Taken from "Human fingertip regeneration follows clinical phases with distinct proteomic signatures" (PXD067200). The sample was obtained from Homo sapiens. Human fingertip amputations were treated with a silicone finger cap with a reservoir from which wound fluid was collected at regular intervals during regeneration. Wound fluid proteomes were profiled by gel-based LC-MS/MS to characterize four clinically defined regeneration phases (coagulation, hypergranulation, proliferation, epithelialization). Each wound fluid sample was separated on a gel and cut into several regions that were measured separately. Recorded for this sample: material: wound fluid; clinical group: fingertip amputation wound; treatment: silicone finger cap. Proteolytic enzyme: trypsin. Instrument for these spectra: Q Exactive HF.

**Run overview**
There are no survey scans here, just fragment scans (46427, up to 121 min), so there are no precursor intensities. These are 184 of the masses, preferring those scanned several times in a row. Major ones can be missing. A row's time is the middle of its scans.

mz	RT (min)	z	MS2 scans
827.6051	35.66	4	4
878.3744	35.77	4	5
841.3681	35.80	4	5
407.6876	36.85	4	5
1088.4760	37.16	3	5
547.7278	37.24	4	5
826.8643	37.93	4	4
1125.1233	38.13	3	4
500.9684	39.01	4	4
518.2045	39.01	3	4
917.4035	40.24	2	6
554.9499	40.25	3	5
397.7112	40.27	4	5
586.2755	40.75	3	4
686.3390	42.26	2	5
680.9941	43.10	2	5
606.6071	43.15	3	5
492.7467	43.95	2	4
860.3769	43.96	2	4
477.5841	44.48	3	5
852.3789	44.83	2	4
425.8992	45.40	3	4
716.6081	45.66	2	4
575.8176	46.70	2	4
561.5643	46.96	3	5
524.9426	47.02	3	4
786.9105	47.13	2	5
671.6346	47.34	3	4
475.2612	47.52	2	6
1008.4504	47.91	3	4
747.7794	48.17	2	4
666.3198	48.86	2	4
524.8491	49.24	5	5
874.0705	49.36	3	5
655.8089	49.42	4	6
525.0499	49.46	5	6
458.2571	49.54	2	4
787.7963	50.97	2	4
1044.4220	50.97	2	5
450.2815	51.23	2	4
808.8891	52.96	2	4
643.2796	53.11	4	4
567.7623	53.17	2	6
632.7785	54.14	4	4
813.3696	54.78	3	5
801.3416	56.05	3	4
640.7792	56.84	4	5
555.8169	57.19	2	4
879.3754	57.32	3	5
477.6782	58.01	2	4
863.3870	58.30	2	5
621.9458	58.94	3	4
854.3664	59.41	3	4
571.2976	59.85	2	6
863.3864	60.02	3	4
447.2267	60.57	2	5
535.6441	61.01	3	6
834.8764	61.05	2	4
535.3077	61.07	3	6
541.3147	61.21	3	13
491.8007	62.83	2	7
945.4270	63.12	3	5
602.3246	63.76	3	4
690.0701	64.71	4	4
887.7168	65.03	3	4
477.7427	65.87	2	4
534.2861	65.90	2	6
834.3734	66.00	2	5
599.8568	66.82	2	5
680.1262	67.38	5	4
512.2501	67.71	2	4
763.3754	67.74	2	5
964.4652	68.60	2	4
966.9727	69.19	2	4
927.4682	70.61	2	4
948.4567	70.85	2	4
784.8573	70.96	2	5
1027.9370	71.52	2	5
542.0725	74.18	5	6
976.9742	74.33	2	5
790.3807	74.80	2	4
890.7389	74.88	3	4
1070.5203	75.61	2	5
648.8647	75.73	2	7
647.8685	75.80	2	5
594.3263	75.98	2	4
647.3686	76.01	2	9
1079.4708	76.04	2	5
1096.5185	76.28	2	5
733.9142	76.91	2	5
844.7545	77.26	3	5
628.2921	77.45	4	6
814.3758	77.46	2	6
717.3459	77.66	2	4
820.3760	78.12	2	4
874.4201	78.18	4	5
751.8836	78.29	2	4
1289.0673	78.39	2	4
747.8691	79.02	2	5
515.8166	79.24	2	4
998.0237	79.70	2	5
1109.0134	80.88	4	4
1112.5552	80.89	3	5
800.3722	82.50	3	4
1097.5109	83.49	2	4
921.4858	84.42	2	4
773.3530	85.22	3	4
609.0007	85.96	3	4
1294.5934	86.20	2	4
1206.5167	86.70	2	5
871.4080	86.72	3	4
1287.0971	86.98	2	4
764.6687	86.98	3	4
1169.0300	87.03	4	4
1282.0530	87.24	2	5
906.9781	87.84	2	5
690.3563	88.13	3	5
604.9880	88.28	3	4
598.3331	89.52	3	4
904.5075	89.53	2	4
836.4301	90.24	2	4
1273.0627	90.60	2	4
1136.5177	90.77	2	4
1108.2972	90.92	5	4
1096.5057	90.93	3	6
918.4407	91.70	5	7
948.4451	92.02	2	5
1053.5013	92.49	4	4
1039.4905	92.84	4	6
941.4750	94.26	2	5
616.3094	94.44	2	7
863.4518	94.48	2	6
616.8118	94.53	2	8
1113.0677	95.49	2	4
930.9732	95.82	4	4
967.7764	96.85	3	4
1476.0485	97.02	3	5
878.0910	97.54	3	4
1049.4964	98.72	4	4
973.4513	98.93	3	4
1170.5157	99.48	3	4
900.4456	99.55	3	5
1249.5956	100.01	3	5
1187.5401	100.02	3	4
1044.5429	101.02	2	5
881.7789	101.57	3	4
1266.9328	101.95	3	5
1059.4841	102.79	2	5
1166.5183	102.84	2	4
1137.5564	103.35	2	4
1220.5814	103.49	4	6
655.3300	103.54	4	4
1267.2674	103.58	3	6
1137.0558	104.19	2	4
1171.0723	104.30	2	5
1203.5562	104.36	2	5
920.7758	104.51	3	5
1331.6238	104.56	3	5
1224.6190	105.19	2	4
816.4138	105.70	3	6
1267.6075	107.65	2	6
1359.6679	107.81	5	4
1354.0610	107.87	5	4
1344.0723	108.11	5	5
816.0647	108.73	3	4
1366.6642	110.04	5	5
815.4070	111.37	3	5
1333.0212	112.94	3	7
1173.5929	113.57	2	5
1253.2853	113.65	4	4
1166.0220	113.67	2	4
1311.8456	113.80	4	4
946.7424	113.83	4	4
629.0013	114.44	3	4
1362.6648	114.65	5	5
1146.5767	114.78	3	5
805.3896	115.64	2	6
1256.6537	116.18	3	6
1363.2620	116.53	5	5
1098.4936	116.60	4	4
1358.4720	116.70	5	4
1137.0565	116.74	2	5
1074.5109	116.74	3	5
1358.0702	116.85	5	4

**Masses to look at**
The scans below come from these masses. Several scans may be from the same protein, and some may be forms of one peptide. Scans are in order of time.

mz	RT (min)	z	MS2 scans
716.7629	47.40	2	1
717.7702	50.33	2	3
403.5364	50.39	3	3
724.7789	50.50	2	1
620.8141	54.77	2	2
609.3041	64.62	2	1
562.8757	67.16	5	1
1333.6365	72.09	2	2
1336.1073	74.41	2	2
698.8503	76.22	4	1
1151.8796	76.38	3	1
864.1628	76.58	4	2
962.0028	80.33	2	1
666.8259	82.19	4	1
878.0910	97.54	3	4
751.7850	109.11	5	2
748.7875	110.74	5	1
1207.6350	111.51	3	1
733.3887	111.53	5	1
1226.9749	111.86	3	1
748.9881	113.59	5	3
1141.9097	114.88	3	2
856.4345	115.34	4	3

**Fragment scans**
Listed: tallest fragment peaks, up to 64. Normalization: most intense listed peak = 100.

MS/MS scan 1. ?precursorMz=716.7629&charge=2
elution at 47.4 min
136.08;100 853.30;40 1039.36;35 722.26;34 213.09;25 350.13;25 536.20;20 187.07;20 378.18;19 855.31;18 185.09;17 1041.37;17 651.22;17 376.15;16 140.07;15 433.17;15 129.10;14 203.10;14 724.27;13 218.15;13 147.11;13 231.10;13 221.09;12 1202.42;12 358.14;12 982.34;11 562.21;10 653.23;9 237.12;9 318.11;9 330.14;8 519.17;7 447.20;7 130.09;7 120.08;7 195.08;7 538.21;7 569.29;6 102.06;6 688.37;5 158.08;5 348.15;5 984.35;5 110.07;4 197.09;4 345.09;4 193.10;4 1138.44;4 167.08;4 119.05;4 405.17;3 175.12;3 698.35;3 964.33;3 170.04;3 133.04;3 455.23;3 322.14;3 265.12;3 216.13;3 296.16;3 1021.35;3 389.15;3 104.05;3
Assignments: [(102.06, "a1"), (104.05, "imm. M"), (129.10, "y1-H2O"), (130.09, "y1-NH3"), (133.04, "imm. C(cam)"), (136.08, "imm. Y"), (147.11, "y1"), (187.07, "internal AD"), (193.10, "internal YG-CO"), (203.10, "a2"), (213.09, "b2-H2O"), (218.15, "y2"), (221.09, "internal YG"), (231.10, "b2"), (237.12, "internal TY-CO"), (265.12, "internal TY"), (322.14, "internal TYG"), (376.15, "b3-H2O"), (378.18, "y3"), (433.17, "b4-H2O"), (538.21, "y4"), (562.21, "b5"), (653.23, "y5"), (724.27, "y6"), (853.30, "y7-H2O"), (964.33, "y8-H2O"), (982.34, "y8"), (1021.35, "y9-H2O"), (1039.36, "y9"), (1202.42, "y10")]
Potential peptides:
  ETYGE(-h2o)M(ox)ADC(cam)C(cam)AK (prob. 75%)
  ETYGEM(ox)AD(-h2o)C(cam)C(cam)AK (prob. 10%)
  anything else (prob. 15%)

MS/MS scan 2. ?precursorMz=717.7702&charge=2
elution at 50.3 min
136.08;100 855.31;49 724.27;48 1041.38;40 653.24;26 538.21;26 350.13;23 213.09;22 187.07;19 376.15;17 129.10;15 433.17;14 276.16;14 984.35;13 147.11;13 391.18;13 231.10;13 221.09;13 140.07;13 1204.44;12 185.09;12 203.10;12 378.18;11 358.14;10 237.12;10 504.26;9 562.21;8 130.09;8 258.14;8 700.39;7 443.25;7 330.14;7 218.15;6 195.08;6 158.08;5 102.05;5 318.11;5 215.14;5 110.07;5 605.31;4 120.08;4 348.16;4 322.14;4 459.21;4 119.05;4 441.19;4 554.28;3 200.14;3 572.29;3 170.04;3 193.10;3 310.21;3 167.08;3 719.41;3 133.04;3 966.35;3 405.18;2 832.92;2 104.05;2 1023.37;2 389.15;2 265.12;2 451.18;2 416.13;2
Assignments: [(102.05, "a1"), (104.05, "imm. M"), (129.10, "y1-H2O"), (130.09, "y1-NH3"), (133.04, "imm. C(cam)"), (136.08, "imm. Y"), (147.11, "y1"), (187.07, "internal GE"), (193.10, "internal YG-CO"), (200.14, "y2-H2O"), (203.10, "a2"), (213.09, "b2-H2O"), (218.15, "y2"), (221.09, "internal YG"), (231.10, "b2"), (237.12, "internal TY-CO"), (265.12, "internal TY"), (318.11, "internal GEM"), (322.14, "internal TYG"), (350.13, "internal YGE"), (376.15, "b3-H2O"), (378.18, "y3"), (389.15, "internal GEMA"), (433.17, "b4-H2O"), (451.18, "b4"), (538.21, "y4"), (562.21, "b5-H2O"), (653.24, "y5"), (724.27, "y6"), (855.31, "y7"), (966.35, "y8-H2O"), (984.35, "y8"), (1023.37, "y9-H2O"), (1041.38, "y9"), (1204.44, "y10")]
Potential peptides:
  ETYGEMADC(cam)C(cam)AK (prob. 99%)

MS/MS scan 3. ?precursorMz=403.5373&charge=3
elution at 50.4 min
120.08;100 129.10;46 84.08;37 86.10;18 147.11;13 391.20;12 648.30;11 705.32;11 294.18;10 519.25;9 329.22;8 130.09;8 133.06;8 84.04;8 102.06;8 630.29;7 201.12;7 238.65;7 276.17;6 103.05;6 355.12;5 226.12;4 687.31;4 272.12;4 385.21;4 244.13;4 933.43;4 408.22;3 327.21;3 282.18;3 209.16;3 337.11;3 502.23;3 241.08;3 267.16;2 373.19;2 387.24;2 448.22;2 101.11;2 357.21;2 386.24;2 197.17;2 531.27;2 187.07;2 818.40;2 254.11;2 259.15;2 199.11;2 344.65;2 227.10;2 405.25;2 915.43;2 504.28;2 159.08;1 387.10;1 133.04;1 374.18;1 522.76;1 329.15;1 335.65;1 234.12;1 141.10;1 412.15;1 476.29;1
Assignments: [(84.04, "imm. E-H2O"), (84.08, "imm. K-NH3"), (86.10, "imm. L/I"), (101.11, "imm. K"), (102.06, "imm. E"), (120.08, "imm. F"), (129.10, "y1-H2O"), (130.09, "y1-NH3"), (147.11, "y1"), (159.08, "internal GE-CO"), (187.07, "internal GE"), (241.08, "internal EE(-h2o)"), (244.13, "b4-NH3²⁺"), (259.15, "b2-NH3"), (276.17, "b2"), (294.18, "y2"), (337.11, "internal EE(-h2o)N-H2O"), (344.65, "y6-NH3²⁺"), (355.12, "internal EE(-h2o)N"), (357.21, "internal KDL"), (373.19, "b3-H2O"), (391.20, "b3"), (408.22, "y3"), (412.15, "internal GEE(-h2o)N"), (476.29, "a4"), (502.23, "y4-NH3"), (504.28, "b4"), (519.25, "y4"), (522.76, "y9-NH3²⁺"), (531.27, "y9²⁺"), (630.29, "y5-H2O"), (648.30, "y5"), (687.31, "y6-H2O"), (705.32, "y6"), (818.40, "y7"), (915.43, "b8"), (933.43, "y8")]
Potential peptides:
  FKDLGEE(-h2o)NFK (prob. 80%)
  FKDLGE(-h2o)ENFK (prob. 10%)

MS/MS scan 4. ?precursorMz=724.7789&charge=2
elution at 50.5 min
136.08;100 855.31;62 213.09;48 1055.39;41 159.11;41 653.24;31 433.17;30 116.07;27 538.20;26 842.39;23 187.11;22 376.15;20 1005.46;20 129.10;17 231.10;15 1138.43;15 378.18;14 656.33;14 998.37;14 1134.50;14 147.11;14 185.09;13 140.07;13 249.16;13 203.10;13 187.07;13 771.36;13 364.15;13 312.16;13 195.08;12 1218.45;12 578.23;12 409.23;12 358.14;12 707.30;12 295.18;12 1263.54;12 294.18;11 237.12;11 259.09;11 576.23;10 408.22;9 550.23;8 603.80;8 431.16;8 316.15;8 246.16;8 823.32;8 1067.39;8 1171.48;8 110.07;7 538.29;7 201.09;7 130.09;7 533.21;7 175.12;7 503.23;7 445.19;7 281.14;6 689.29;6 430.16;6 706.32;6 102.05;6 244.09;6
Relative to scan 2, the neutral mass is about 14.02 Da heavier. Recurring here: that scan's b2, y1, y3, y5 and y7. Moved by the same mass: scan 2's y8 to 998.37, y9 to 1055.39, y10 to 1218.45.
Assignments: [(102.05, "a1"), (129.10, "y1-H2O"), (130.09, "y1-NH3"), (136.08, "imm. Y"), (147.11, "y1"), (187.07, "internal AD"), (201.09, "internal GE(me)"), (203.10, "a2"), (213.09, "b2-H2O"), (231.10, "b2"), (364.15, "internal YGE(me)"), (376.15, "b3-H2O"), (378.18, "y3"), (433.17, "b4-H2O"), (576.23, "b5-H2O"), (653.24, "y5"), (855.31, "y7"), (998.37, "y8"), (1055.39, "y9"), (1218.45, "y10")]
Potential peptides:
  ETYGE(me)MADC(cam)C(cam)AK (prob. 90%)

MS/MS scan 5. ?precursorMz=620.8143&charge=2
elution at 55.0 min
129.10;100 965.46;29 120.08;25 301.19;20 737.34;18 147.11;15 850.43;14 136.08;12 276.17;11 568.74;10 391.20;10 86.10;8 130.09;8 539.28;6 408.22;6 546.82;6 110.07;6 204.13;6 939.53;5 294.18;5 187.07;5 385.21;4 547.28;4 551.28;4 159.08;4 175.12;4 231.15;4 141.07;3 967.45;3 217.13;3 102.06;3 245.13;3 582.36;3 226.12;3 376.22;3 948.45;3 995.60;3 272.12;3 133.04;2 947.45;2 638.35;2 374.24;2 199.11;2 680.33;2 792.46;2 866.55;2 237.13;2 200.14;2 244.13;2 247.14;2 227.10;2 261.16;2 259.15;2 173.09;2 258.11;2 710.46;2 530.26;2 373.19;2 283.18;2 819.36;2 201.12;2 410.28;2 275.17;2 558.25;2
Assignments: [(86.10, "imm. L/I"), (102.06, "imm. E"), (120.08, "imm. F"), (129.10, "y1-H2O"), (130.09, "y1-NH3"), (147.11, "y1"), (259.15, "b2-NH3"), (276.17, "b2"), (294.18, "y2"), (373.19, "b3-H2O"), (391.20, "b3"), (408.22, "y3"), (547.28, "y9²⁺"), (551.28, "y4"), (680.33, "y5"), (737.34, "y6"), (850.43, "y7"), (947.45, "b8"), (948.45, "b8 isotope"), (965.46, "y8")]
Potential peptides:
  FKDLGEE(me)NFK (prob. 85%)
  anything else (prob. 15%)

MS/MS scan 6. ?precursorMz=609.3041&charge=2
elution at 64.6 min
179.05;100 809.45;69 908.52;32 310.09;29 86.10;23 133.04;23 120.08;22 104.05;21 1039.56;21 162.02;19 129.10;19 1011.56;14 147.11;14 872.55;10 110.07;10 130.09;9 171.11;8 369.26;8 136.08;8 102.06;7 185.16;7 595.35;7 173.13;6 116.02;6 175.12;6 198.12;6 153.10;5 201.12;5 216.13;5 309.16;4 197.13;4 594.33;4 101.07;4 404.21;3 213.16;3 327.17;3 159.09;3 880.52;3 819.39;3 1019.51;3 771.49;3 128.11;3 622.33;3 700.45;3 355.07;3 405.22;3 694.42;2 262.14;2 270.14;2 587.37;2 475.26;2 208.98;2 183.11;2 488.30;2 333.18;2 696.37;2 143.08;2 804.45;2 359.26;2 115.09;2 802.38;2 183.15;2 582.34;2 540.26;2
Assignments: [(86.10, "imm. L/I"), (102.06, "imm. E"), (104.05, "imm. M"), (133.04, "imm. C(cam)"), (179.05, "y1"), (185.16, "a2"), (213.16, "b2"), (310.09, "y2"), (369.26, "b3"), (405.22, "b7²⁺"), (540.26, "internal PEVDV"), (595.35, "b5"), (694.42, "b6"), (809.45, "b7"), (880.52, "a8"), (908.52, "b8"), (1011.56, "a9"), (1039.56, "b9")]
Potential peptides:
  LVRPEVDVMC(cam) (prob. 99%)

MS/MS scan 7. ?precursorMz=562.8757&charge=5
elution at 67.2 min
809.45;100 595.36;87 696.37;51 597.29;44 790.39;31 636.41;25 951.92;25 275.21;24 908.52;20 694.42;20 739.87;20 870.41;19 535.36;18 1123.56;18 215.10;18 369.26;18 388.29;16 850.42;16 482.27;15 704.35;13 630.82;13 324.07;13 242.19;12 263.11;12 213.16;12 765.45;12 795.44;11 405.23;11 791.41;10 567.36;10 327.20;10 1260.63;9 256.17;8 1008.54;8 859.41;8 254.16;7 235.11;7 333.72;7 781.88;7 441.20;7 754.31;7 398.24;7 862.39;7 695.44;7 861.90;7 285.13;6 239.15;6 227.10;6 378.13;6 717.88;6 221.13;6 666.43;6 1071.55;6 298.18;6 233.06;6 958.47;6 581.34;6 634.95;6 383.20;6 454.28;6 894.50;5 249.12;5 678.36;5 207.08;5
Against scan 6, the neutral mass is about 1592.75 Da heavier. The peaks in common include that scan's b2, b3, b5, b6, b7, b7²⁺ and b8.
Assignments: [(213.16, "b2"), (215.10, "internal VD"), (221.13, "internal TF-CO"), (227.10, "internal PE"), (235.11, "internal VM(diox)-CO"), (242.19, "internal LK"), (249.12, "internal TF"), (254.16, "internal RP"), (263.11, "internal VM(diox)"), (275.21, "y2"), (298.18, "b5²⁺"), (324.07, "internal M(diox)C(cam)"), (369.26, "b3"), (378.13, "internal DVM(diox)"), (383.20, "internal RPE"), (388.29, "y3"), (405.23, "b7²⁺"), (441.20, "internal PEVD"), (482.27, "internal VRPE"), (535.36, "y4"), (567.36, "a5"), (595.36, "b5"), (630.82, "y10²⁺"), (634.95, "y15³⁺"), (636.41, "y5"), (666.43, "a6"), (694.42, "b6"), (704.35, "y11²⁺"), (739.87, "y12²⁺"), (765.45, "y6"), (781.88, "y13-NH3²⁺"), (790.39, "y13²⁺"), (809.45, "b7"), (861.90, "y14-NH3²⁺"), (870.41, "y14²⁺"), (894.50, "y7"), (908.52, "b8"), (951.92, "y15²⁺"), (1008.54, "y8"), (1071.55, "b9"), (1123.56, "y9"), (1260.63, "y10")]
Potential peptides:
  LVRPEVDVM(diox)C(cam)TAFHDNEETFLKK (prob. 90%)

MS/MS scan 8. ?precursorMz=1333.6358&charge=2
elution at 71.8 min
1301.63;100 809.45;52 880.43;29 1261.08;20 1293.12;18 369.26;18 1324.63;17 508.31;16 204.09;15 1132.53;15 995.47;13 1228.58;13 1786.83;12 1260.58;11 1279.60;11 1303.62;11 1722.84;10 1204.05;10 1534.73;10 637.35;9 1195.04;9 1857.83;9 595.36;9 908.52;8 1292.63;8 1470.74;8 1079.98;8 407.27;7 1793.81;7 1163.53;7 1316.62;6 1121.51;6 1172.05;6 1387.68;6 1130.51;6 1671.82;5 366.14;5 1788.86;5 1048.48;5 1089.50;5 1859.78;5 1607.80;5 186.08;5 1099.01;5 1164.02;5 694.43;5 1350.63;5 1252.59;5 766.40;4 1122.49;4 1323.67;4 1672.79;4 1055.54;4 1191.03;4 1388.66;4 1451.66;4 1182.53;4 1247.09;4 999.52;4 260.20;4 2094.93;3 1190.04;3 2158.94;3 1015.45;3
Against scan 6, this peptide measures about 1448.66 Da heavier. Shared peaks include scan 6's b3, b5, b6, b7 and b8.
Assignments: [(260.20, "y2"), (369.26, "b3"), (407.27, "y3"), (508.31, "y4"), (595.36, "b5"), (637.35, "y5"), (694.43, "b6"), (766.40, "y6"), (809.45, "b7"), (880.43, "y7"), (908.52, "b8"), (995.47, "y8"), (1015.45, "b17²⁺"), (1055.54, "b9"), (1079.98, "b18²⁺"), (1121.51, "b19-H2O²⁺"), (1130.51, "b19²⁺"), (1132.53, "y9"), (1195.04, "b20-H2O²⁺"), (1204.05, "b20²⁺"), (1260.58, "b21²⁺"), (1261.08, "b21²⁺ isotope"), (1279.60, "y10"), (1301.63, "precursor-CH4SO²⁺"), (1316.62, "b11"), (1323.67, "b12-CH4SO"), (1324.63, "precursor-H2O²⁺"), (1350.63, "y11"), (1387.68, "b12"), (1451.66, "y12"), (1470.74, "b13-CH4SO"), (1534.73, "b13"), (1607.80, "b14-CH4SO"), (1671.82, "b14"), (1722.84, "b15-CH4SO"), (1786.83, "b15"), (1793.81, "y15-CH4SO"), (1857.83, "y15"), (2158.94, "b18")]
Potential peptides:
  LVRPEVDVM(ox)C(cam)TAFHDNEETFLK (prob. 99%)

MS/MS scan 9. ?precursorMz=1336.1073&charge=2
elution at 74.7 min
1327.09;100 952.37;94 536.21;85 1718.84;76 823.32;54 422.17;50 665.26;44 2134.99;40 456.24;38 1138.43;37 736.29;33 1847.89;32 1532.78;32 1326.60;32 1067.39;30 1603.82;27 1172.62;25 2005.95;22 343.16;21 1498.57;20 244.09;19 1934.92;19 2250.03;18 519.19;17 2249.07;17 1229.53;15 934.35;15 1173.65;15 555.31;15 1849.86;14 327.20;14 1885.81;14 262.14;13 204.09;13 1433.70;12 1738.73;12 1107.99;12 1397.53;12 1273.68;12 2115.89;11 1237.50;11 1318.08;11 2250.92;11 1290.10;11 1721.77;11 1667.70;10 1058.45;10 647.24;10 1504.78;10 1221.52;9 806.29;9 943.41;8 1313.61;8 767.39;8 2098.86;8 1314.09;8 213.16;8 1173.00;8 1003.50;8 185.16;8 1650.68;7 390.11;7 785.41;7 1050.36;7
Assignments: [(185.16, "a2"), (213.16, "b2"), (244.09, "internal NE"), (262.14, "y2"), (327.20, "b3"), (343.16, "internal VNE"), (390.11, "internal NC(cam)D"), (422.17, "y3"), (456.24, "b4"), (519.19, "y4-NH3"), (536.21, "y4"), (555.31, "b5"), (647.24, "y5-H2O"), (665.26, "y5"), (736.29, "y6"), (785.41, "b7"), (806.29, "y7-NH3"), (823.32, "y7"), (934.35, "y8-H2O"), (952.37, "y8"), (1003.50, "b9"), (1050.36, "y9-NH3"), (1067.39, "y9"), (1138.43, "y10"), (1173.65, "b10"), (1221.52, "y21-NH3²⁺"), (1237.50, "y11"), (1397.53, "y12"), (1498.57, "y13")]
Potential peptides:
  LVNEVTEFAK(me3)TC(cam)VADESAENC(cam)DK (prob. 90%)

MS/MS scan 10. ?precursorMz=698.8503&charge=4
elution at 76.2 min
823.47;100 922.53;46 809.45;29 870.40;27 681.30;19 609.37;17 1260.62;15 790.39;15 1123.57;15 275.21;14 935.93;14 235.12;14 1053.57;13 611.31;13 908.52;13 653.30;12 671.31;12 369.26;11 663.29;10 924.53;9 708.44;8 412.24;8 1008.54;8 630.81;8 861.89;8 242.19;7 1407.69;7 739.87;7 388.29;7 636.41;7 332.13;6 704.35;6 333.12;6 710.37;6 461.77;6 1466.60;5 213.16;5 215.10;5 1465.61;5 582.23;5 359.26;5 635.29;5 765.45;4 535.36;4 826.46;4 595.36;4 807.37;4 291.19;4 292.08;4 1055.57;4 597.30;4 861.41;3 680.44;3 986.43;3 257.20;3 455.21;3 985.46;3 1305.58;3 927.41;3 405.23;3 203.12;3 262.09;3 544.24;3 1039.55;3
Relative to scan 7, this peptide measures about 17.97 Da lighter. Shared peaks include scan 7's y8, y9, y10, y10²⁺, y11²⁺, y12²⁺, y13²⁺ and y14²⁺. Shifted by that mass: scan 7's b9 to 1053.57.
Assignments: [(213.16, "b2"), (215.10, "internal VD"), (242.19, "internal LK"), (257.20, "y2-H2O"), (262.09, "internal C(cam)T"), (275.21, "y2"), (292.08, "internal MC(cam)"), (333.12, "internal C(cam)TA"), (369.26, "b3"), (388.29, "y3"), (412.24, "b7²⁺"), (455.21, "internal PE(me)VD"), (461.77, "b8²⁺"), (535.36, "y4"), (609.37, "b5"), (630.81, "y10²⁺"), (636.41, "y5"), (680.44, "a6"), (704.35, "y11²⁺"), (708.44, "b6"), (739.87, "y12²⁺"), (765.45, "y6"), (790.39, "y13²⁺"), (823.47, "b7"), (861.89, "y14-NH3²⁺"), (870.40, "y14²⁺"), (922.53, "b8"), (927.41, "y15-NH3²⁺"), (935.93, "y15²⁺"), (985.46, "y16²⁺"), (1008.54, "y8"), (1053.57, "b9"), (1123.57, "y9"), (1260.62, "y10"), (1407.69, "y11")]
Potential peptides:
  LVRPE(me)VDVMC(cam)TAFHDNEETFLKK (prob. 80%)
  anything else (prob. 20%)

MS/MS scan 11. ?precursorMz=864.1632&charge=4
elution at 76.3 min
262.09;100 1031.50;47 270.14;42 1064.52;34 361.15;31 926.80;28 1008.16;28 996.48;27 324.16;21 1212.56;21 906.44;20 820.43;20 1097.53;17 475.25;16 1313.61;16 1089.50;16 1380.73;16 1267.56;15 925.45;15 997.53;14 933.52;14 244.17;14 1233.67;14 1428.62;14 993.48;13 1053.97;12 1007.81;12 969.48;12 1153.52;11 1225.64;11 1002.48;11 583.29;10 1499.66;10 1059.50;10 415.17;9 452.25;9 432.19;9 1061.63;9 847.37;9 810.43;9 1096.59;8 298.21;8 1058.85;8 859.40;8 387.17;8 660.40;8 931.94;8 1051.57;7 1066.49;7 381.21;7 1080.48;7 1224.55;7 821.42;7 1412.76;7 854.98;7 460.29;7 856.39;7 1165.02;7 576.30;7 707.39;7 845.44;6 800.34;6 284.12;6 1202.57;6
Assignments: [(262.09, "b2"), (361.15, "b3"), (432.19, "b4"), (460.29, "y4"), (660.40, "y6"), (820.43, "y7"), (926.80, "y24³⁺"), (933.52, "y8"), (1008.16, "y26³⁺"), (1233.67, "y11"), (1380.73, "y12")]
Potential peptides:
  TC(cam)VADESAENC(cam)DK(me3)SLHTLFGDKLC(cam)TVATLR (prob. 30%)
  anything else (prob. 70%)

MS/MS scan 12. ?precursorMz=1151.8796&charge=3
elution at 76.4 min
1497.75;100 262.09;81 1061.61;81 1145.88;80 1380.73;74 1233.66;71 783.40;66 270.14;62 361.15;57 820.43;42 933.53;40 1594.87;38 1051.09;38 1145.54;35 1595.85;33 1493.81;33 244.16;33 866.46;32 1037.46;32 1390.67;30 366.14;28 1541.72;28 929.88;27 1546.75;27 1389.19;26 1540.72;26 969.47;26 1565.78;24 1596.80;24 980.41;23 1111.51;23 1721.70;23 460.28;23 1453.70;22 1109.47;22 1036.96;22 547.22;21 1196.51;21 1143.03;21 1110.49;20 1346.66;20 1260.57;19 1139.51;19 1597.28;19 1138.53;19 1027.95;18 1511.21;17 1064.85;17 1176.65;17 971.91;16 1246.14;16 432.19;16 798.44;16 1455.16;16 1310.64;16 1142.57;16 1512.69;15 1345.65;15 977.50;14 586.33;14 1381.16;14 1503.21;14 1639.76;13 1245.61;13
Assignments: [(262.09, "b2"), (361.15, "b3"), (432.19, "b4"), (460.28, "y4"), (547.22, "b5"), (820.43, "y7"), (866.46, "y15²⁺"), (933.53, "y8"), (971.91, "b17-H2O²⁺"), (1037.46, "b18²⁺"), (1061.61, "y9"), (1064.85, "y28³⁺"), (1139.51, "b20²⁺"), (1145.88, "precursor-H2O³⁺"), (1176.65, "y10"), (1233.66, "y11"), (1246.14, "y21²⁺"), (1310.64, "y22²⁺"), (1380.73, "y12"), (1381.16, "y24-NH3²⁺"), (1493.81, "y13"), (1503.21, "y26-NH3²⁺"), (1594.87, "y14")]
Potential peptides:
  TC(cam)VADESAENC(cam)DK(ac)SLHTLFGDKLC(cam)TVATLR (prob. 75%)
  anything else (prob. 25%)

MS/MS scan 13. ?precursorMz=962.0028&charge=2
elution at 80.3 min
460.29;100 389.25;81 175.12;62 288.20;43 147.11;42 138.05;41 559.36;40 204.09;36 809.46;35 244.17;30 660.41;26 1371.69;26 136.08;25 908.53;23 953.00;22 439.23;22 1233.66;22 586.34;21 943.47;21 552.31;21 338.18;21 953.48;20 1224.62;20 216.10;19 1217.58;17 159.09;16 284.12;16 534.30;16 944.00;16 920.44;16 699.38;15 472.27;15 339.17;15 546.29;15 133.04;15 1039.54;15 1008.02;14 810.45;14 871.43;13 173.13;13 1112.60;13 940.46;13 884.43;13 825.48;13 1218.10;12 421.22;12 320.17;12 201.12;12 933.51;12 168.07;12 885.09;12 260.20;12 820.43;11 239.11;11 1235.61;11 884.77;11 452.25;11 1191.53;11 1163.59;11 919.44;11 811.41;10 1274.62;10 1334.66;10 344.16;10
Assignments: [(173.13, "a2"), (175.12, "y1"), (201.12, "b2"), (239.11, "internal HT"), (288.20, "y2"), (320.17, "b3-H2O"), (338.18, "b3"), (389.25, "y3"), (421.22, "b4-H2O"), (439.23, "b4"), (460.29, "y4"), (534.30, "b5-H2O"), (552.31, "b5"), (559.36, "y5"), (660.41, "y6"), (699.38, "b6"), (811.41, "y7"), (871.43, "b8"), (953.00, "precursor-H2O²⁺"), (953.48, "precursor-NH3²⁺"), (1112.60, "b10"), (1224.62, "y11"), (1371.69, "y12")]
Potential peptides:
  SLHTLFGDKLC(triox)TVATLR (prob. 90%)

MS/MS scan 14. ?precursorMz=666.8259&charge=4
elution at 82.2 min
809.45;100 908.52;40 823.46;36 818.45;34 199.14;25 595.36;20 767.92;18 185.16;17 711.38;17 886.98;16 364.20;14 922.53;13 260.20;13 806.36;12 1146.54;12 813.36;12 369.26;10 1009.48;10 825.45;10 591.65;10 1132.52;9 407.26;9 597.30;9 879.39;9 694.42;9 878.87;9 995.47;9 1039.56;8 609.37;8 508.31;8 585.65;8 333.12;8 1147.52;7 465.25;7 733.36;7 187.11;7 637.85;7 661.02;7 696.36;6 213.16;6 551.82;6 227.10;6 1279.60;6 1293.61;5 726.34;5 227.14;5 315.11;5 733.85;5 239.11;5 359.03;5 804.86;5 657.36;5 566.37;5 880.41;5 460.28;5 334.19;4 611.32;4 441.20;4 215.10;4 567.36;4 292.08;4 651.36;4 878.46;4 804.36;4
Compared with scan 8, the neutral mass is about 1.98 Da lighter. The peaks in common include scan 8's b3, b5, b6, b7, b8, y2, y3 and y4.
Assignments: [(185.16, "a2"), (187.11, "internal VD-CO"), (213.16, "b2"), (215.10, "internal VD"), (227.10, "internal PE"), (260.20, "y2"), (292.08, "internal MC(cam)"), (315.11, "internal C(cam)TA-H2O"), (333.12, "internal C(cam)TA"), (369.26, "b3"), (407.26, "y3"), (441.20, "internal PEVD"), (508.31, "y4"), (567.36, "a5"), (595.36, "b5"), (651.36, "y5"), (694.42, "b6"), (733.36, "y12²⁺"), (804.36, "y13-H2O²⁺"), (804.86, "y13-NH3²⁺"), (809.45, "b7"), (813.36, "y13²⁺"), (908.52, "b8"), (1009.48, "y8"), (1039.56, "b9"), (1146.54, "y9"), (1293.61, "y10")]
Potential peptides:
  LVRPEVDVMC(cam)TAFHDNEE(me)TFLK (prob. 65%)
  LVRPEVDVMC(cam)TAFHDNE(me)ETFLK (prob. 15%)
  LVRPEVDVMC(cam)TAFHD(me)NEETFLK (prob. 5%)

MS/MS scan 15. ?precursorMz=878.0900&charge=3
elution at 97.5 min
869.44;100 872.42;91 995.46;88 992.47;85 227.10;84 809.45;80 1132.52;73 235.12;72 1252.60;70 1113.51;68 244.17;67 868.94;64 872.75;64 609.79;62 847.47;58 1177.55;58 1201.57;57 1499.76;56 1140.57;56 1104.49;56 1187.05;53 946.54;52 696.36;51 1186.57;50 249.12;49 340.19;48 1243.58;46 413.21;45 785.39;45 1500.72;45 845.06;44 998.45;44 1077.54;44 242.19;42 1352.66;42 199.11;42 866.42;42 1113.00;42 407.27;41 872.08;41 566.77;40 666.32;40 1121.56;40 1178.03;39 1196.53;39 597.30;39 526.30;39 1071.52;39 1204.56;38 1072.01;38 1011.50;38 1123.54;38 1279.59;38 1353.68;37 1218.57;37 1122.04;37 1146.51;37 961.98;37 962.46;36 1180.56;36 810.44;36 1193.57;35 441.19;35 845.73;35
Assignments: [(242.19, "y2-H2O"), (407.27, "y3"), (566.77, "y9²⁺"), (809.45, "b7"), (872.08, "precursor-H2O³⁺"), (872.42, "precursor-NH3³⁺"), (995.46, "y8"), (998.45, "b17²⁺"), (1104.49, "b19-H2O²⁺"), (1113.51, "b19²⁺"), (1132.52, "y9"), (1178.03, "b20-H2O²⁺"), (1187.05, "b20²⁺"), (1201.57, "y20-H2O²⁺"), (1243.58, "b21²⁺"), (1279.59, "y10"), (1353.68, "b12"), (1500.72, "b13")]
Potential peptides:
  LVRPEVDVMC(cam)T(-h2o)AFHDNEETFLK (prob. 35%)
  anything else (prob. 65%)

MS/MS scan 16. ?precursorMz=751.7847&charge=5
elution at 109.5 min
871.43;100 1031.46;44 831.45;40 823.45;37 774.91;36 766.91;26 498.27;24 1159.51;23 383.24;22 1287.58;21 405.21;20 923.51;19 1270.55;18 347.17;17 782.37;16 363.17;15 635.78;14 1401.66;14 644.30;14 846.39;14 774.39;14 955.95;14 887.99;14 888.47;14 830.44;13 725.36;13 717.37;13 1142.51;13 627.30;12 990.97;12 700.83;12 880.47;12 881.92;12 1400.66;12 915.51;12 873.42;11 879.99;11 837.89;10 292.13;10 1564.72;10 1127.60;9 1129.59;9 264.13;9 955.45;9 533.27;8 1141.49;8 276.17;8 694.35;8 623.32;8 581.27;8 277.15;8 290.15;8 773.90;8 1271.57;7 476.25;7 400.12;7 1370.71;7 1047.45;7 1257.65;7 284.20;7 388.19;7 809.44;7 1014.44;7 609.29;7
Assignments: [(264.13, "internal QY-CO"), (276.17, "b2"), (277.15, "internal YL"), (284.20, "internal ALV"), (290.15, "internal AFA"), (292.13, "internal QY"), (347.17, "internal FAQ"), (363.17, "internal AQY"), (383.24, "y3"), (405.21, "internal QYL"), (476.25, "internal AQYL"), (498.27, "y4"), (533.27, "internal QYLQ"), (609.29, "y5-H2O"), (627.30, "y5"), (635.78, "y10-NH3²⁺"), (644.30, "y10²⁺"), (700.83, "y11²⁺"), (725.36, "b12²⁺"), (774.91, "b13²⁺"), (782.37, "y12²⁺"), (823.45, "b21³⁺"), (831.45, "b14²⁺"), (837.89, "y13-NH3²⁺"), (846.39, "y13²⁺"), (871.43, "y7"), (881.92, "y14²⁺"), (887.99, "b15²⁺"), (923.51, "b16²⁺"), (955.45, "y15²⁺"), (955.95, "y15²⁺ isotope"), (990.97, "y16²⁺"), (1014.44, "y8-NH3"), (1031.46, "y8"), (1141.49, "y9-H2O"), (1159.51, "y9"), (1270.55, "y10-NH3"), (1287.58, "y10"), (1400.66, "y11"), (1401.66, "y11 isotope")]
Potential peptides:
  FKDLGEENFK(cam)ALVLIAFAQYLQQC(cam)PFEDHVK (prob. 30%)
  FKD(cam)LGEENFKALVLIAFAQYLQQC(cam)PFEDHVK (prob. 10%)
  FKDLGE(cam)ENFKALVLIAFAQYLQQC(cam)PFEDHVK (prob. 10%)
  FKDLGEE(cam)NFKALVLIAFAQYLQQC(cam)PFEDHVK (prob. 10%)
  anything else (prob. 40%)

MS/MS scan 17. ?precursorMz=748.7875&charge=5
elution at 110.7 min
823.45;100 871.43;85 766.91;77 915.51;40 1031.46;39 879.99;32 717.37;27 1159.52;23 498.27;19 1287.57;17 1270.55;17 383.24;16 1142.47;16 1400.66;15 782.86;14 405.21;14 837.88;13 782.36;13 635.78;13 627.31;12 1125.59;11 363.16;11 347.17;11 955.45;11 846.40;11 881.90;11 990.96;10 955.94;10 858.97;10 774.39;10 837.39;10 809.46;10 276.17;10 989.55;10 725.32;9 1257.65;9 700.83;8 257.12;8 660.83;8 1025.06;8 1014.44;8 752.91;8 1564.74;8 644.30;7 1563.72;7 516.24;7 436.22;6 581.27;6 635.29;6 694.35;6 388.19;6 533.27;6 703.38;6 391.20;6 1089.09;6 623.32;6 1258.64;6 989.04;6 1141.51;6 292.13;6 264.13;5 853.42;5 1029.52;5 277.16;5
Assignments: [(257.12, "internal QQ"), (264.13, "internal QY-CO"), (276.17, "b2"), (277.16, "internal YL"), (292.13, "internal QY"), (347.17, "internal FAQ"), (363.16, "internal AQY"), (383.24, "y3"), (391.20, "b3"), (405.21, "internal QYL"), (436.22, "y7²⁺"), (498.27, "y4"), (516.24, "y8²⁺"), (533.27, "internal QYLQ"), (627.31, "y5"), (635.29, "y10-H2O²⁺"), (635.78, "y10-NH3²⁺"), (644.30, "y10²⁺"), (700.83, "y11²⁺"), (725.32, "internal PFEDHV"), (774.39, "y6"), (782.36, "y12²⁺"), (782.86, "y12²⁺ isotope"), (837.39, "y13-H2O²⁺"), (837.88, "y13-NH3²⁺"), (846.40, "y13²⁺"), (853.42, "y7-H2O"), (871.43, "y7"), (881.90, "y14²⁺"), (955.45, "y15²⁺"), (989.55, "b17²⁺"), (990.96, "y16²⁺"), (1014.44, "y8-NH3"), (1025.06, "b18²⁺"), (1031.46, "y8"), (1089.09, "b19²⁺"), (1141.51, "y9-H2O"), (1159.52, "y9"), (1270.55, "y10-NH3"), (1287.57, "y10"), (1400.66, "y11"), (1563.72, "y12")]
Potential peptides:
  FKDLGEENFK(me3)ALVLIAFAQYLQQC(cam)PFEDHVK (prob. 70%)
  anything else (prob. 30%)

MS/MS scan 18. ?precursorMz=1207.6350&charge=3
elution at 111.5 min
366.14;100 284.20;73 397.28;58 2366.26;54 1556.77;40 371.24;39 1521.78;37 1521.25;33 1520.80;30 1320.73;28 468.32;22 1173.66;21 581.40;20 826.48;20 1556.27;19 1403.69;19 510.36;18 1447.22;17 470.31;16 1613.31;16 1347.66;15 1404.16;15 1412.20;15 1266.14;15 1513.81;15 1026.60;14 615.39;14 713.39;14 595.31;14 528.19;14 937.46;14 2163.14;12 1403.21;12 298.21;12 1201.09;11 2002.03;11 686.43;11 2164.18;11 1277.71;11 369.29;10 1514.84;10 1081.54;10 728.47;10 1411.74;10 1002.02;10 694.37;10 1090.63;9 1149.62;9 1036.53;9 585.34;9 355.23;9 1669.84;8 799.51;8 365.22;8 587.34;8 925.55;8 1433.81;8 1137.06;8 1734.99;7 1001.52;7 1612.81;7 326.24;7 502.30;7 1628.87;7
Assignments: [(284.20, "b3"), (298.21, "internal LIA"), (326.24, "internal LVL"), (365.22, "y3"), (397.28, "b4"), (510.36, "b5"), (581.40, "b6"), (595.31, "y5"), (728.47, "b7"), (799.51, "b8"), (937.46, "y8"), (1001.52, "y17²⁺"), (1002.02, "y17²⁺ isotope"), (1036.53, "y9"), (1081.54, "y18²⁺"), (1090.63, "b10"), (1137.06, "y19-NH3²⁺"), (1149.62, "y10"), (1201.09, "y20-NH3²⁺"), (1266.14, "y21²⁺"), (1277.71, "y11"), (1347.66, "y22²⁺"), (1447.22, "y24²⁺"), (1556.27, "y26²⁺"), (1556.77, "y26²⁺ isotope"), (1612.81, "y27²⁺"), (1613.31, "y27²⁺ isotope"), (1628.87, "y14"), (2002.03, "y17")]
Potential peptides:
  ALVLIAFAQYLQQC(cam)PFEDHVKLVNEVTEFAK (prob. 99%)

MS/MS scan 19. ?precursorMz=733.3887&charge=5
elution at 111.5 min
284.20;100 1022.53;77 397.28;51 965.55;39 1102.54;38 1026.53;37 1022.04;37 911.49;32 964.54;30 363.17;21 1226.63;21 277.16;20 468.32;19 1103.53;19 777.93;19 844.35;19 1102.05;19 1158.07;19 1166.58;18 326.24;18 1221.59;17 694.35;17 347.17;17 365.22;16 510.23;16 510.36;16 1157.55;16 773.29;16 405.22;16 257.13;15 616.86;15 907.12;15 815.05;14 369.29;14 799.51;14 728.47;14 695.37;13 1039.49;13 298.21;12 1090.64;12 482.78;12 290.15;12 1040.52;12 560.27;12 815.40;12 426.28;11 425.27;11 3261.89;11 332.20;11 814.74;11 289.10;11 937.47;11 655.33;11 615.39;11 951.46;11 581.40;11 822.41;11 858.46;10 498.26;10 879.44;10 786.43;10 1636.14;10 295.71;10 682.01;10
Assignments: [(284.20, "b3"), (290.15, "internal AFA"), (298.21, "internal LIA"), (326.24, "internal LVL"), (332.20, "internal IAF"), (347.17, "internal FAQ"), (363.17, "internal AQY"), (365.22, "y3"), (369.29, "a4"), (397.28, "b4"), (405.22, "internal QYL"), (510.23, "internal FAQY"), (510.36, "b5"), (581.40, "b6"), (728.47, "b7"), (799.51, "b8"), (937.47, "y8"), (1022.53, "y17²⁺"), (1090.64, "b10"), (1102.54, "y18²⁺"), (1158.07, "y19-NH3²⁺"), (1166.58, "y19²⁺"), (1221.59, "y20-H2O²⁺")]
Potential peptides:
  ALVLIAFAQYLQQC(cam)PFEDHVK(me3)LVNEVTEFAK (prob. 35%)
  anything else (prob. 65%)

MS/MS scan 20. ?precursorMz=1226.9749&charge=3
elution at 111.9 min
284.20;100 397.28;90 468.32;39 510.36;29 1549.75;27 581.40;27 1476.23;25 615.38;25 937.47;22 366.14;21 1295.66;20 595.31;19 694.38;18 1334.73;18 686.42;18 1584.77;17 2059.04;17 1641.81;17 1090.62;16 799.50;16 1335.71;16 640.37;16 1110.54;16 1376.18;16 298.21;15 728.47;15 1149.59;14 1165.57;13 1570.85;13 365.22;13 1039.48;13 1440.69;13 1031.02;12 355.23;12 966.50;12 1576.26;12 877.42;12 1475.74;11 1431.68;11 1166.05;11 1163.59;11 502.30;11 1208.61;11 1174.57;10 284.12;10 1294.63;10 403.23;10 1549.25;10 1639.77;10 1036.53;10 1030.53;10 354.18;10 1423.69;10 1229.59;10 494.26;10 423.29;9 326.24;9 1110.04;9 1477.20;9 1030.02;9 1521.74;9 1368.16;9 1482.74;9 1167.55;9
Assignments: [(284.20, "b3"), (298.21, "internal LIA"), (326.24, "internal LVL"), (365.22, "y3"), (397.28, "b4"), (403.23, "internal IAFA"), (494.26, "y4"), (510.36, "b5"), (581.40, "b6"), (595.31, "y5"), (694.38, "y6"), (728.47, "b7"), (799.50, "b8"), (937.47, "y8"), (1030.53, "y17²⁺"), (1036.53, "y9"), (1090.62, "b10"), (1110.54, "y18²⁺"), (1163.59, "b20-H2O²⁺"), (1165.57, "y19-H2O²⁺"), (1166.05, "y19-NH3²⁺"), (1174.57, "y19²⁺"), (1229.59, "y20-H2O²⁺"), (1335.71, "y11"), (1368.16, "y22-NH3²⁺"), (1431.68, "y23-H2O²⁺"), (1440.69, "y23²⁺"), (1476.23, "y24²⁺"), (1549.75, "y25²⁺"), (1576.26, "y26-H2O²⁺"), (1641.81, "y27²⁺")]
Potential peptides:
  ALVLIAFAQYLQQC(cam)PFEDHVK(cm)LVNEVTEFAK (prob. 40%)
  anything else (prob. 60%)

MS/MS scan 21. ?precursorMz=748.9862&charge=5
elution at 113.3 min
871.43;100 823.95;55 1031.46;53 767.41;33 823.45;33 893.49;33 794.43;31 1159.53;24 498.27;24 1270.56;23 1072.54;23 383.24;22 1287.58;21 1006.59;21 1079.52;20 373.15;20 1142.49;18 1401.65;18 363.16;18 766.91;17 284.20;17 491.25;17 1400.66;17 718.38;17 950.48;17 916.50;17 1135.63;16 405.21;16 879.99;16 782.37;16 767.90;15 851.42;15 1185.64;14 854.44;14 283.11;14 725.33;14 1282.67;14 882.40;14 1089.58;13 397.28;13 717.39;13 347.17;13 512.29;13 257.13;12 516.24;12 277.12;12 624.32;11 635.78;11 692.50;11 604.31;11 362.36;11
Assignments: [(257.13, "internal QQ"), (284.20, "internal ALV"), (347.17, "internal FAQ"), (363.16, "internal AQY"), (383.24, "y3"), (397.28, "internal ALVL"), (405.21, "internal QYL"), (498.27, "y4"), (516.24, "y8²⁺"), (604.31, "b5"), (635.78, "y10-NH3²⁺"), (718.38, "b12²⁺"), (767.90, "b13²⁺"), (782.37, "y12²⁺"), (871.43, "y7"), (916.50, "b16²⁺"), (1031.46, "y8"), (1089.58, "b19²⁺"), (1142.49, "y9-NH3"), (1159.53, "y9"), (1270.56, "y10-NH3"), (1282.67, "b22-H2O²⁺"), (1287.58, "y10"), (1400.66, "y11")]
Potential peptides:
  FK(carb)DLGEENFKALVLIAFAQYLQQC(cam)PFEDHVK (prob. 20%)
  (carb)-FKDLGEENFKALVLIAFAQYLQQC(cam)PFEDHVK (prob. 15%)
  anything else (prob. 65%)

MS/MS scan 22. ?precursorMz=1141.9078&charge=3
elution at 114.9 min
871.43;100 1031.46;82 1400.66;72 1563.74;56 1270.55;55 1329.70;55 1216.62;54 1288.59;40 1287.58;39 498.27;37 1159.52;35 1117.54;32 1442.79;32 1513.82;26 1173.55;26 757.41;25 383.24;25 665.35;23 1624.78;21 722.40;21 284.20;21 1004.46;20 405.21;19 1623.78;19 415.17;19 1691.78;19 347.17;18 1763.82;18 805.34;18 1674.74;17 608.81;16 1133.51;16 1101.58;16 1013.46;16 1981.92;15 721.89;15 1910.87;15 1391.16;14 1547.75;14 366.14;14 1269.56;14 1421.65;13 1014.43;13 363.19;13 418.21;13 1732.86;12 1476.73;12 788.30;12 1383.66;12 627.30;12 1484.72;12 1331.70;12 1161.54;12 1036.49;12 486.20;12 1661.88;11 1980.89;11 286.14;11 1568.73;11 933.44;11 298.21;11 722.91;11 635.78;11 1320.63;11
Assignments: [(284.20, "internal ALV"), (286.14, "b3"), (298.21, "internal LIA"), (347.17, "internal FAQ"), (383.24, "y3"), (405.21, "internal QYL"), (418.21, "internal AFAQ"), (498.27, "y4"), (608.81, "b11²⁺"), (627.30, "y5"), (635.78, "y10-NH3²⁺"), (665.35, "b12²⁺"), (721.89, "b13²⁺"), (722.40, "b13²⁺ isotope"), (757.41, "b14²⁺"), (788.30, "b7-NH3"), (805.34, "b7"), (871.43, "y7"), (933.44, "b8"), (1004.46, "b9"), (1013.46, "y8-H2O"), (1014.43, "y8-NH3"), (1031.46, "y8"), (1117.54, "b10"), (1159.52, "y9"), (1216.62, "b11"), (1269.56, "y10-H2O"), (1270.55, "y10-NH3"), (1287.58, "y10"), (1288.59, "y10 isotope"), (1329.70, "b12"), (1383.66, "y11-NH3"), (1400.66, "y11"), (1442.79, "b13"), (1513.82, "b14"), (1563.74, "y12"), (1674.74, "y13-NH3"), (1691.78, "y13"), (1980.89, "y16")]
Potential peptides:
  DLGEENFKALVLIAFAQYLQQC(cam)PFEDHVK selected as M+1 (prob. 75%)
  DLGEENFKALVLIAFAQ(deam)YLQQC(cam)PFEDHVK (prob. 10%)
  anything else (prob. 15%)

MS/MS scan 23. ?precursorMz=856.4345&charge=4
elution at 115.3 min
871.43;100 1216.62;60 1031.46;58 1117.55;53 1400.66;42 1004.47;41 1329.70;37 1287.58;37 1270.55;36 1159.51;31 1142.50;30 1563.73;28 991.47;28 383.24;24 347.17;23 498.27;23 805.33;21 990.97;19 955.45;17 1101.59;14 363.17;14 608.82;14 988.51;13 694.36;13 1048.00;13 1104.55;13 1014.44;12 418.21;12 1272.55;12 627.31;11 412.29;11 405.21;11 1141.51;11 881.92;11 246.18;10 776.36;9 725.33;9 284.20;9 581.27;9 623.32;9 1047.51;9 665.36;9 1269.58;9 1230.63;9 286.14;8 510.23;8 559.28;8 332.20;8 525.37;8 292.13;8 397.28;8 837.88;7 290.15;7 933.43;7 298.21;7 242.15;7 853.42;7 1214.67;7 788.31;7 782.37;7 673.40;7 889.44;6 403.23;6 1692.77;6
Assignments: [(242.15, "internal LQ"), (246.18, "y2"), (284.20, "internal ALV"), (286.14, "b3"), (290.15, "internal AFA"), (292.13, "internal QY"), (298.21, "internal LIA"), (332.20, "internal IAF"), (347.17, "internal FAQ"), (363.17, "internal AQY"), (383.24, "y3"), (397.28, "internal ALVL"), (403.23, "internal IAFA"), (405.21, "internal QYL"), (412.29, "internal KALV"), (418.21, "internal AFAQ"), (498.27, "y4"), (510.23, "internal FAQY"), (559.28, "b10²⁺"), (608.82, "b11²⁺"), (627.31, "y5"), (665.36, "b12²⁺"), (725.33, "internal PFEDHV"), (782.37, "y12²⁺"), (788.31, "b7-NH3"), (805.33, "b7"), (837.88, "y13-NH3²⁺"), (853.42, "y7-H2O"), (871.43, "y7"), (881.92, "y14²⁺"), (933.43, "b8"), (955.45, "y15²⁺"), (990.97, "y16²⁺"), (991.47, "y16²⁺ isotope"), (1004.47, "b9"), (1014.44, "y8-NH3"), (1031.46, "y8"), (1047.51, "y17²⁺"), (1048.00, "y17²⁺ isotope"), (1117.55, "b10"), (1141.51, "y9-H2O"), (1142.50, "y9-NH3"), (1159.51, "y9"), (1216.62, "b11"), (1270.55, "y10-NH3"), (1287.58, "y10"), (1329.70, "b12"), (1400.66, "y11"), (1563.73, "y12")]
Potential peptides:
  DLGEENFKALVLIAFAQYLQQC(cam)PFEDHVK (prob. 99%)

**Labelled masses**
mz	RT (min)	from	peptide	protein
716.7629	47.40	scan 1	ETYGE(-h2o)M(ox)ADC(cam)C(cam)AK (site uncertain)	ALB
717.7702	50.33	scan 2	ETYGEMADC(cam)C(cam)AK	ALB
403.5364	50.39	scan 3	FKDLGEE(-h2o)NFK (site uncertain)	ALB
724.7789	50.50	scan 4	ETYGE(me)MADC(cam)C(cam)AK	ALB
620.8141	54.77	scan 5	FKDLGEE(me)NFK	ALB
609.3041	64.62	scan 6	LVRPEVDVMC(cam)	ALB
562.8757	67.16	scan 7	LVRPEVDVM(diox)C(cam)TAFHDNEETFLKK	ALB
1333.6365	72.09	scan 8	LVRPEVDVM(ox)C(cam)TAFHDNEETFLK	ALB
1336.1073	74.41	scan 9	LVNEVTEFAK(me3)TC(cam)VADESAENC(cam)DK	ALB
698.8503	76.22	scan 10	LVRPE(me)VDVMC(cam)TAFHDNEETFLKK (uncertain)	ALB, if the peptide is right
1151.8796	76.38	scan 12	TC(cam)VADESAENC(cam)DK(ac)SLHTLFGDKLC(cam)TVATLR (uncertain)	ALB, if the peptide is right
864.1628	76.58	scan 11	TC(cam)VADESAENC(cam)DK(me3)SLHTLFGDKLC(cam)TVATLR (only a guess)	ALB, if the peptide is right
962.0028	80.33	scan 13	SLHTLFGDKLC(triox)TVATLR	ALB
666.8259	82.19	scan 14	LVRPEVDVMC(cam)TAFHDNEE(me)TFLK (site uncertain)	ALB
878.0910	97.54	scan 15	LVRPEVDVMC(cam)T(-h2o)AFHDNEETFLK (only a guess)	ALB, if the peptide is right
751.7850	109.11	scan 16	FKDLGEENFK(cam)ALVLIAFAQYLQQC(cam)PFEDHVK (only a guess)	ALB, if the peptide is right
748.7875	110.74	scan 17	FKDLGEENFK(me3)ALVLIAFAQYLQQC(cam)PFEDHVK (uncertain)	ALB, if the peptide is right
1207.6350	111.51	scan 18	ALVLIAFAQYLQQC(cam)PFEDHVKLVNEVTEFAK	ALB
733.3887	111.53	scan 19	ALVLIAFAQYLQQC(cam)PFEDHVK(me3)LVNEVTEFAK (only a guess)	ALB, if the peptide is right
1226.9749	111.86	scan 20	ALVLIAFAQYLQQC(cam)PFEDHVK(cm)LVNEVTEFAK (only a guess)	ALB, if the peptide is right
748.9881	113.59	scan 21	FK(carb)DLGEENFKALVLIAFAQYLQQC(cam)PFEDHVK (only a guess)	ALB, if the peptide is right
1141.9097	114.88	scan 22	DLGEENFKALVLIAFAQYLQQC(cam)PFEDHVK selected as M+1 (uncertain)	ALB
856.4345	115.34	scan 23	DLGEENFKALVLIAFAQYLQQC(cam)PFEDHVK	ALB

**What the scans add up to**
- Scans 1, 2, 3, 4, 5, 6, 7, 8, 9, 13, 14, 18, 22 and 23: 9 peptides of Albumin (ALB, P02768). These scans cover residues 35-117 and 139-161 of its 609 residues. Scans 10, 11, 12, 15, 16, 17, 19, 20 and 21 may belong here too.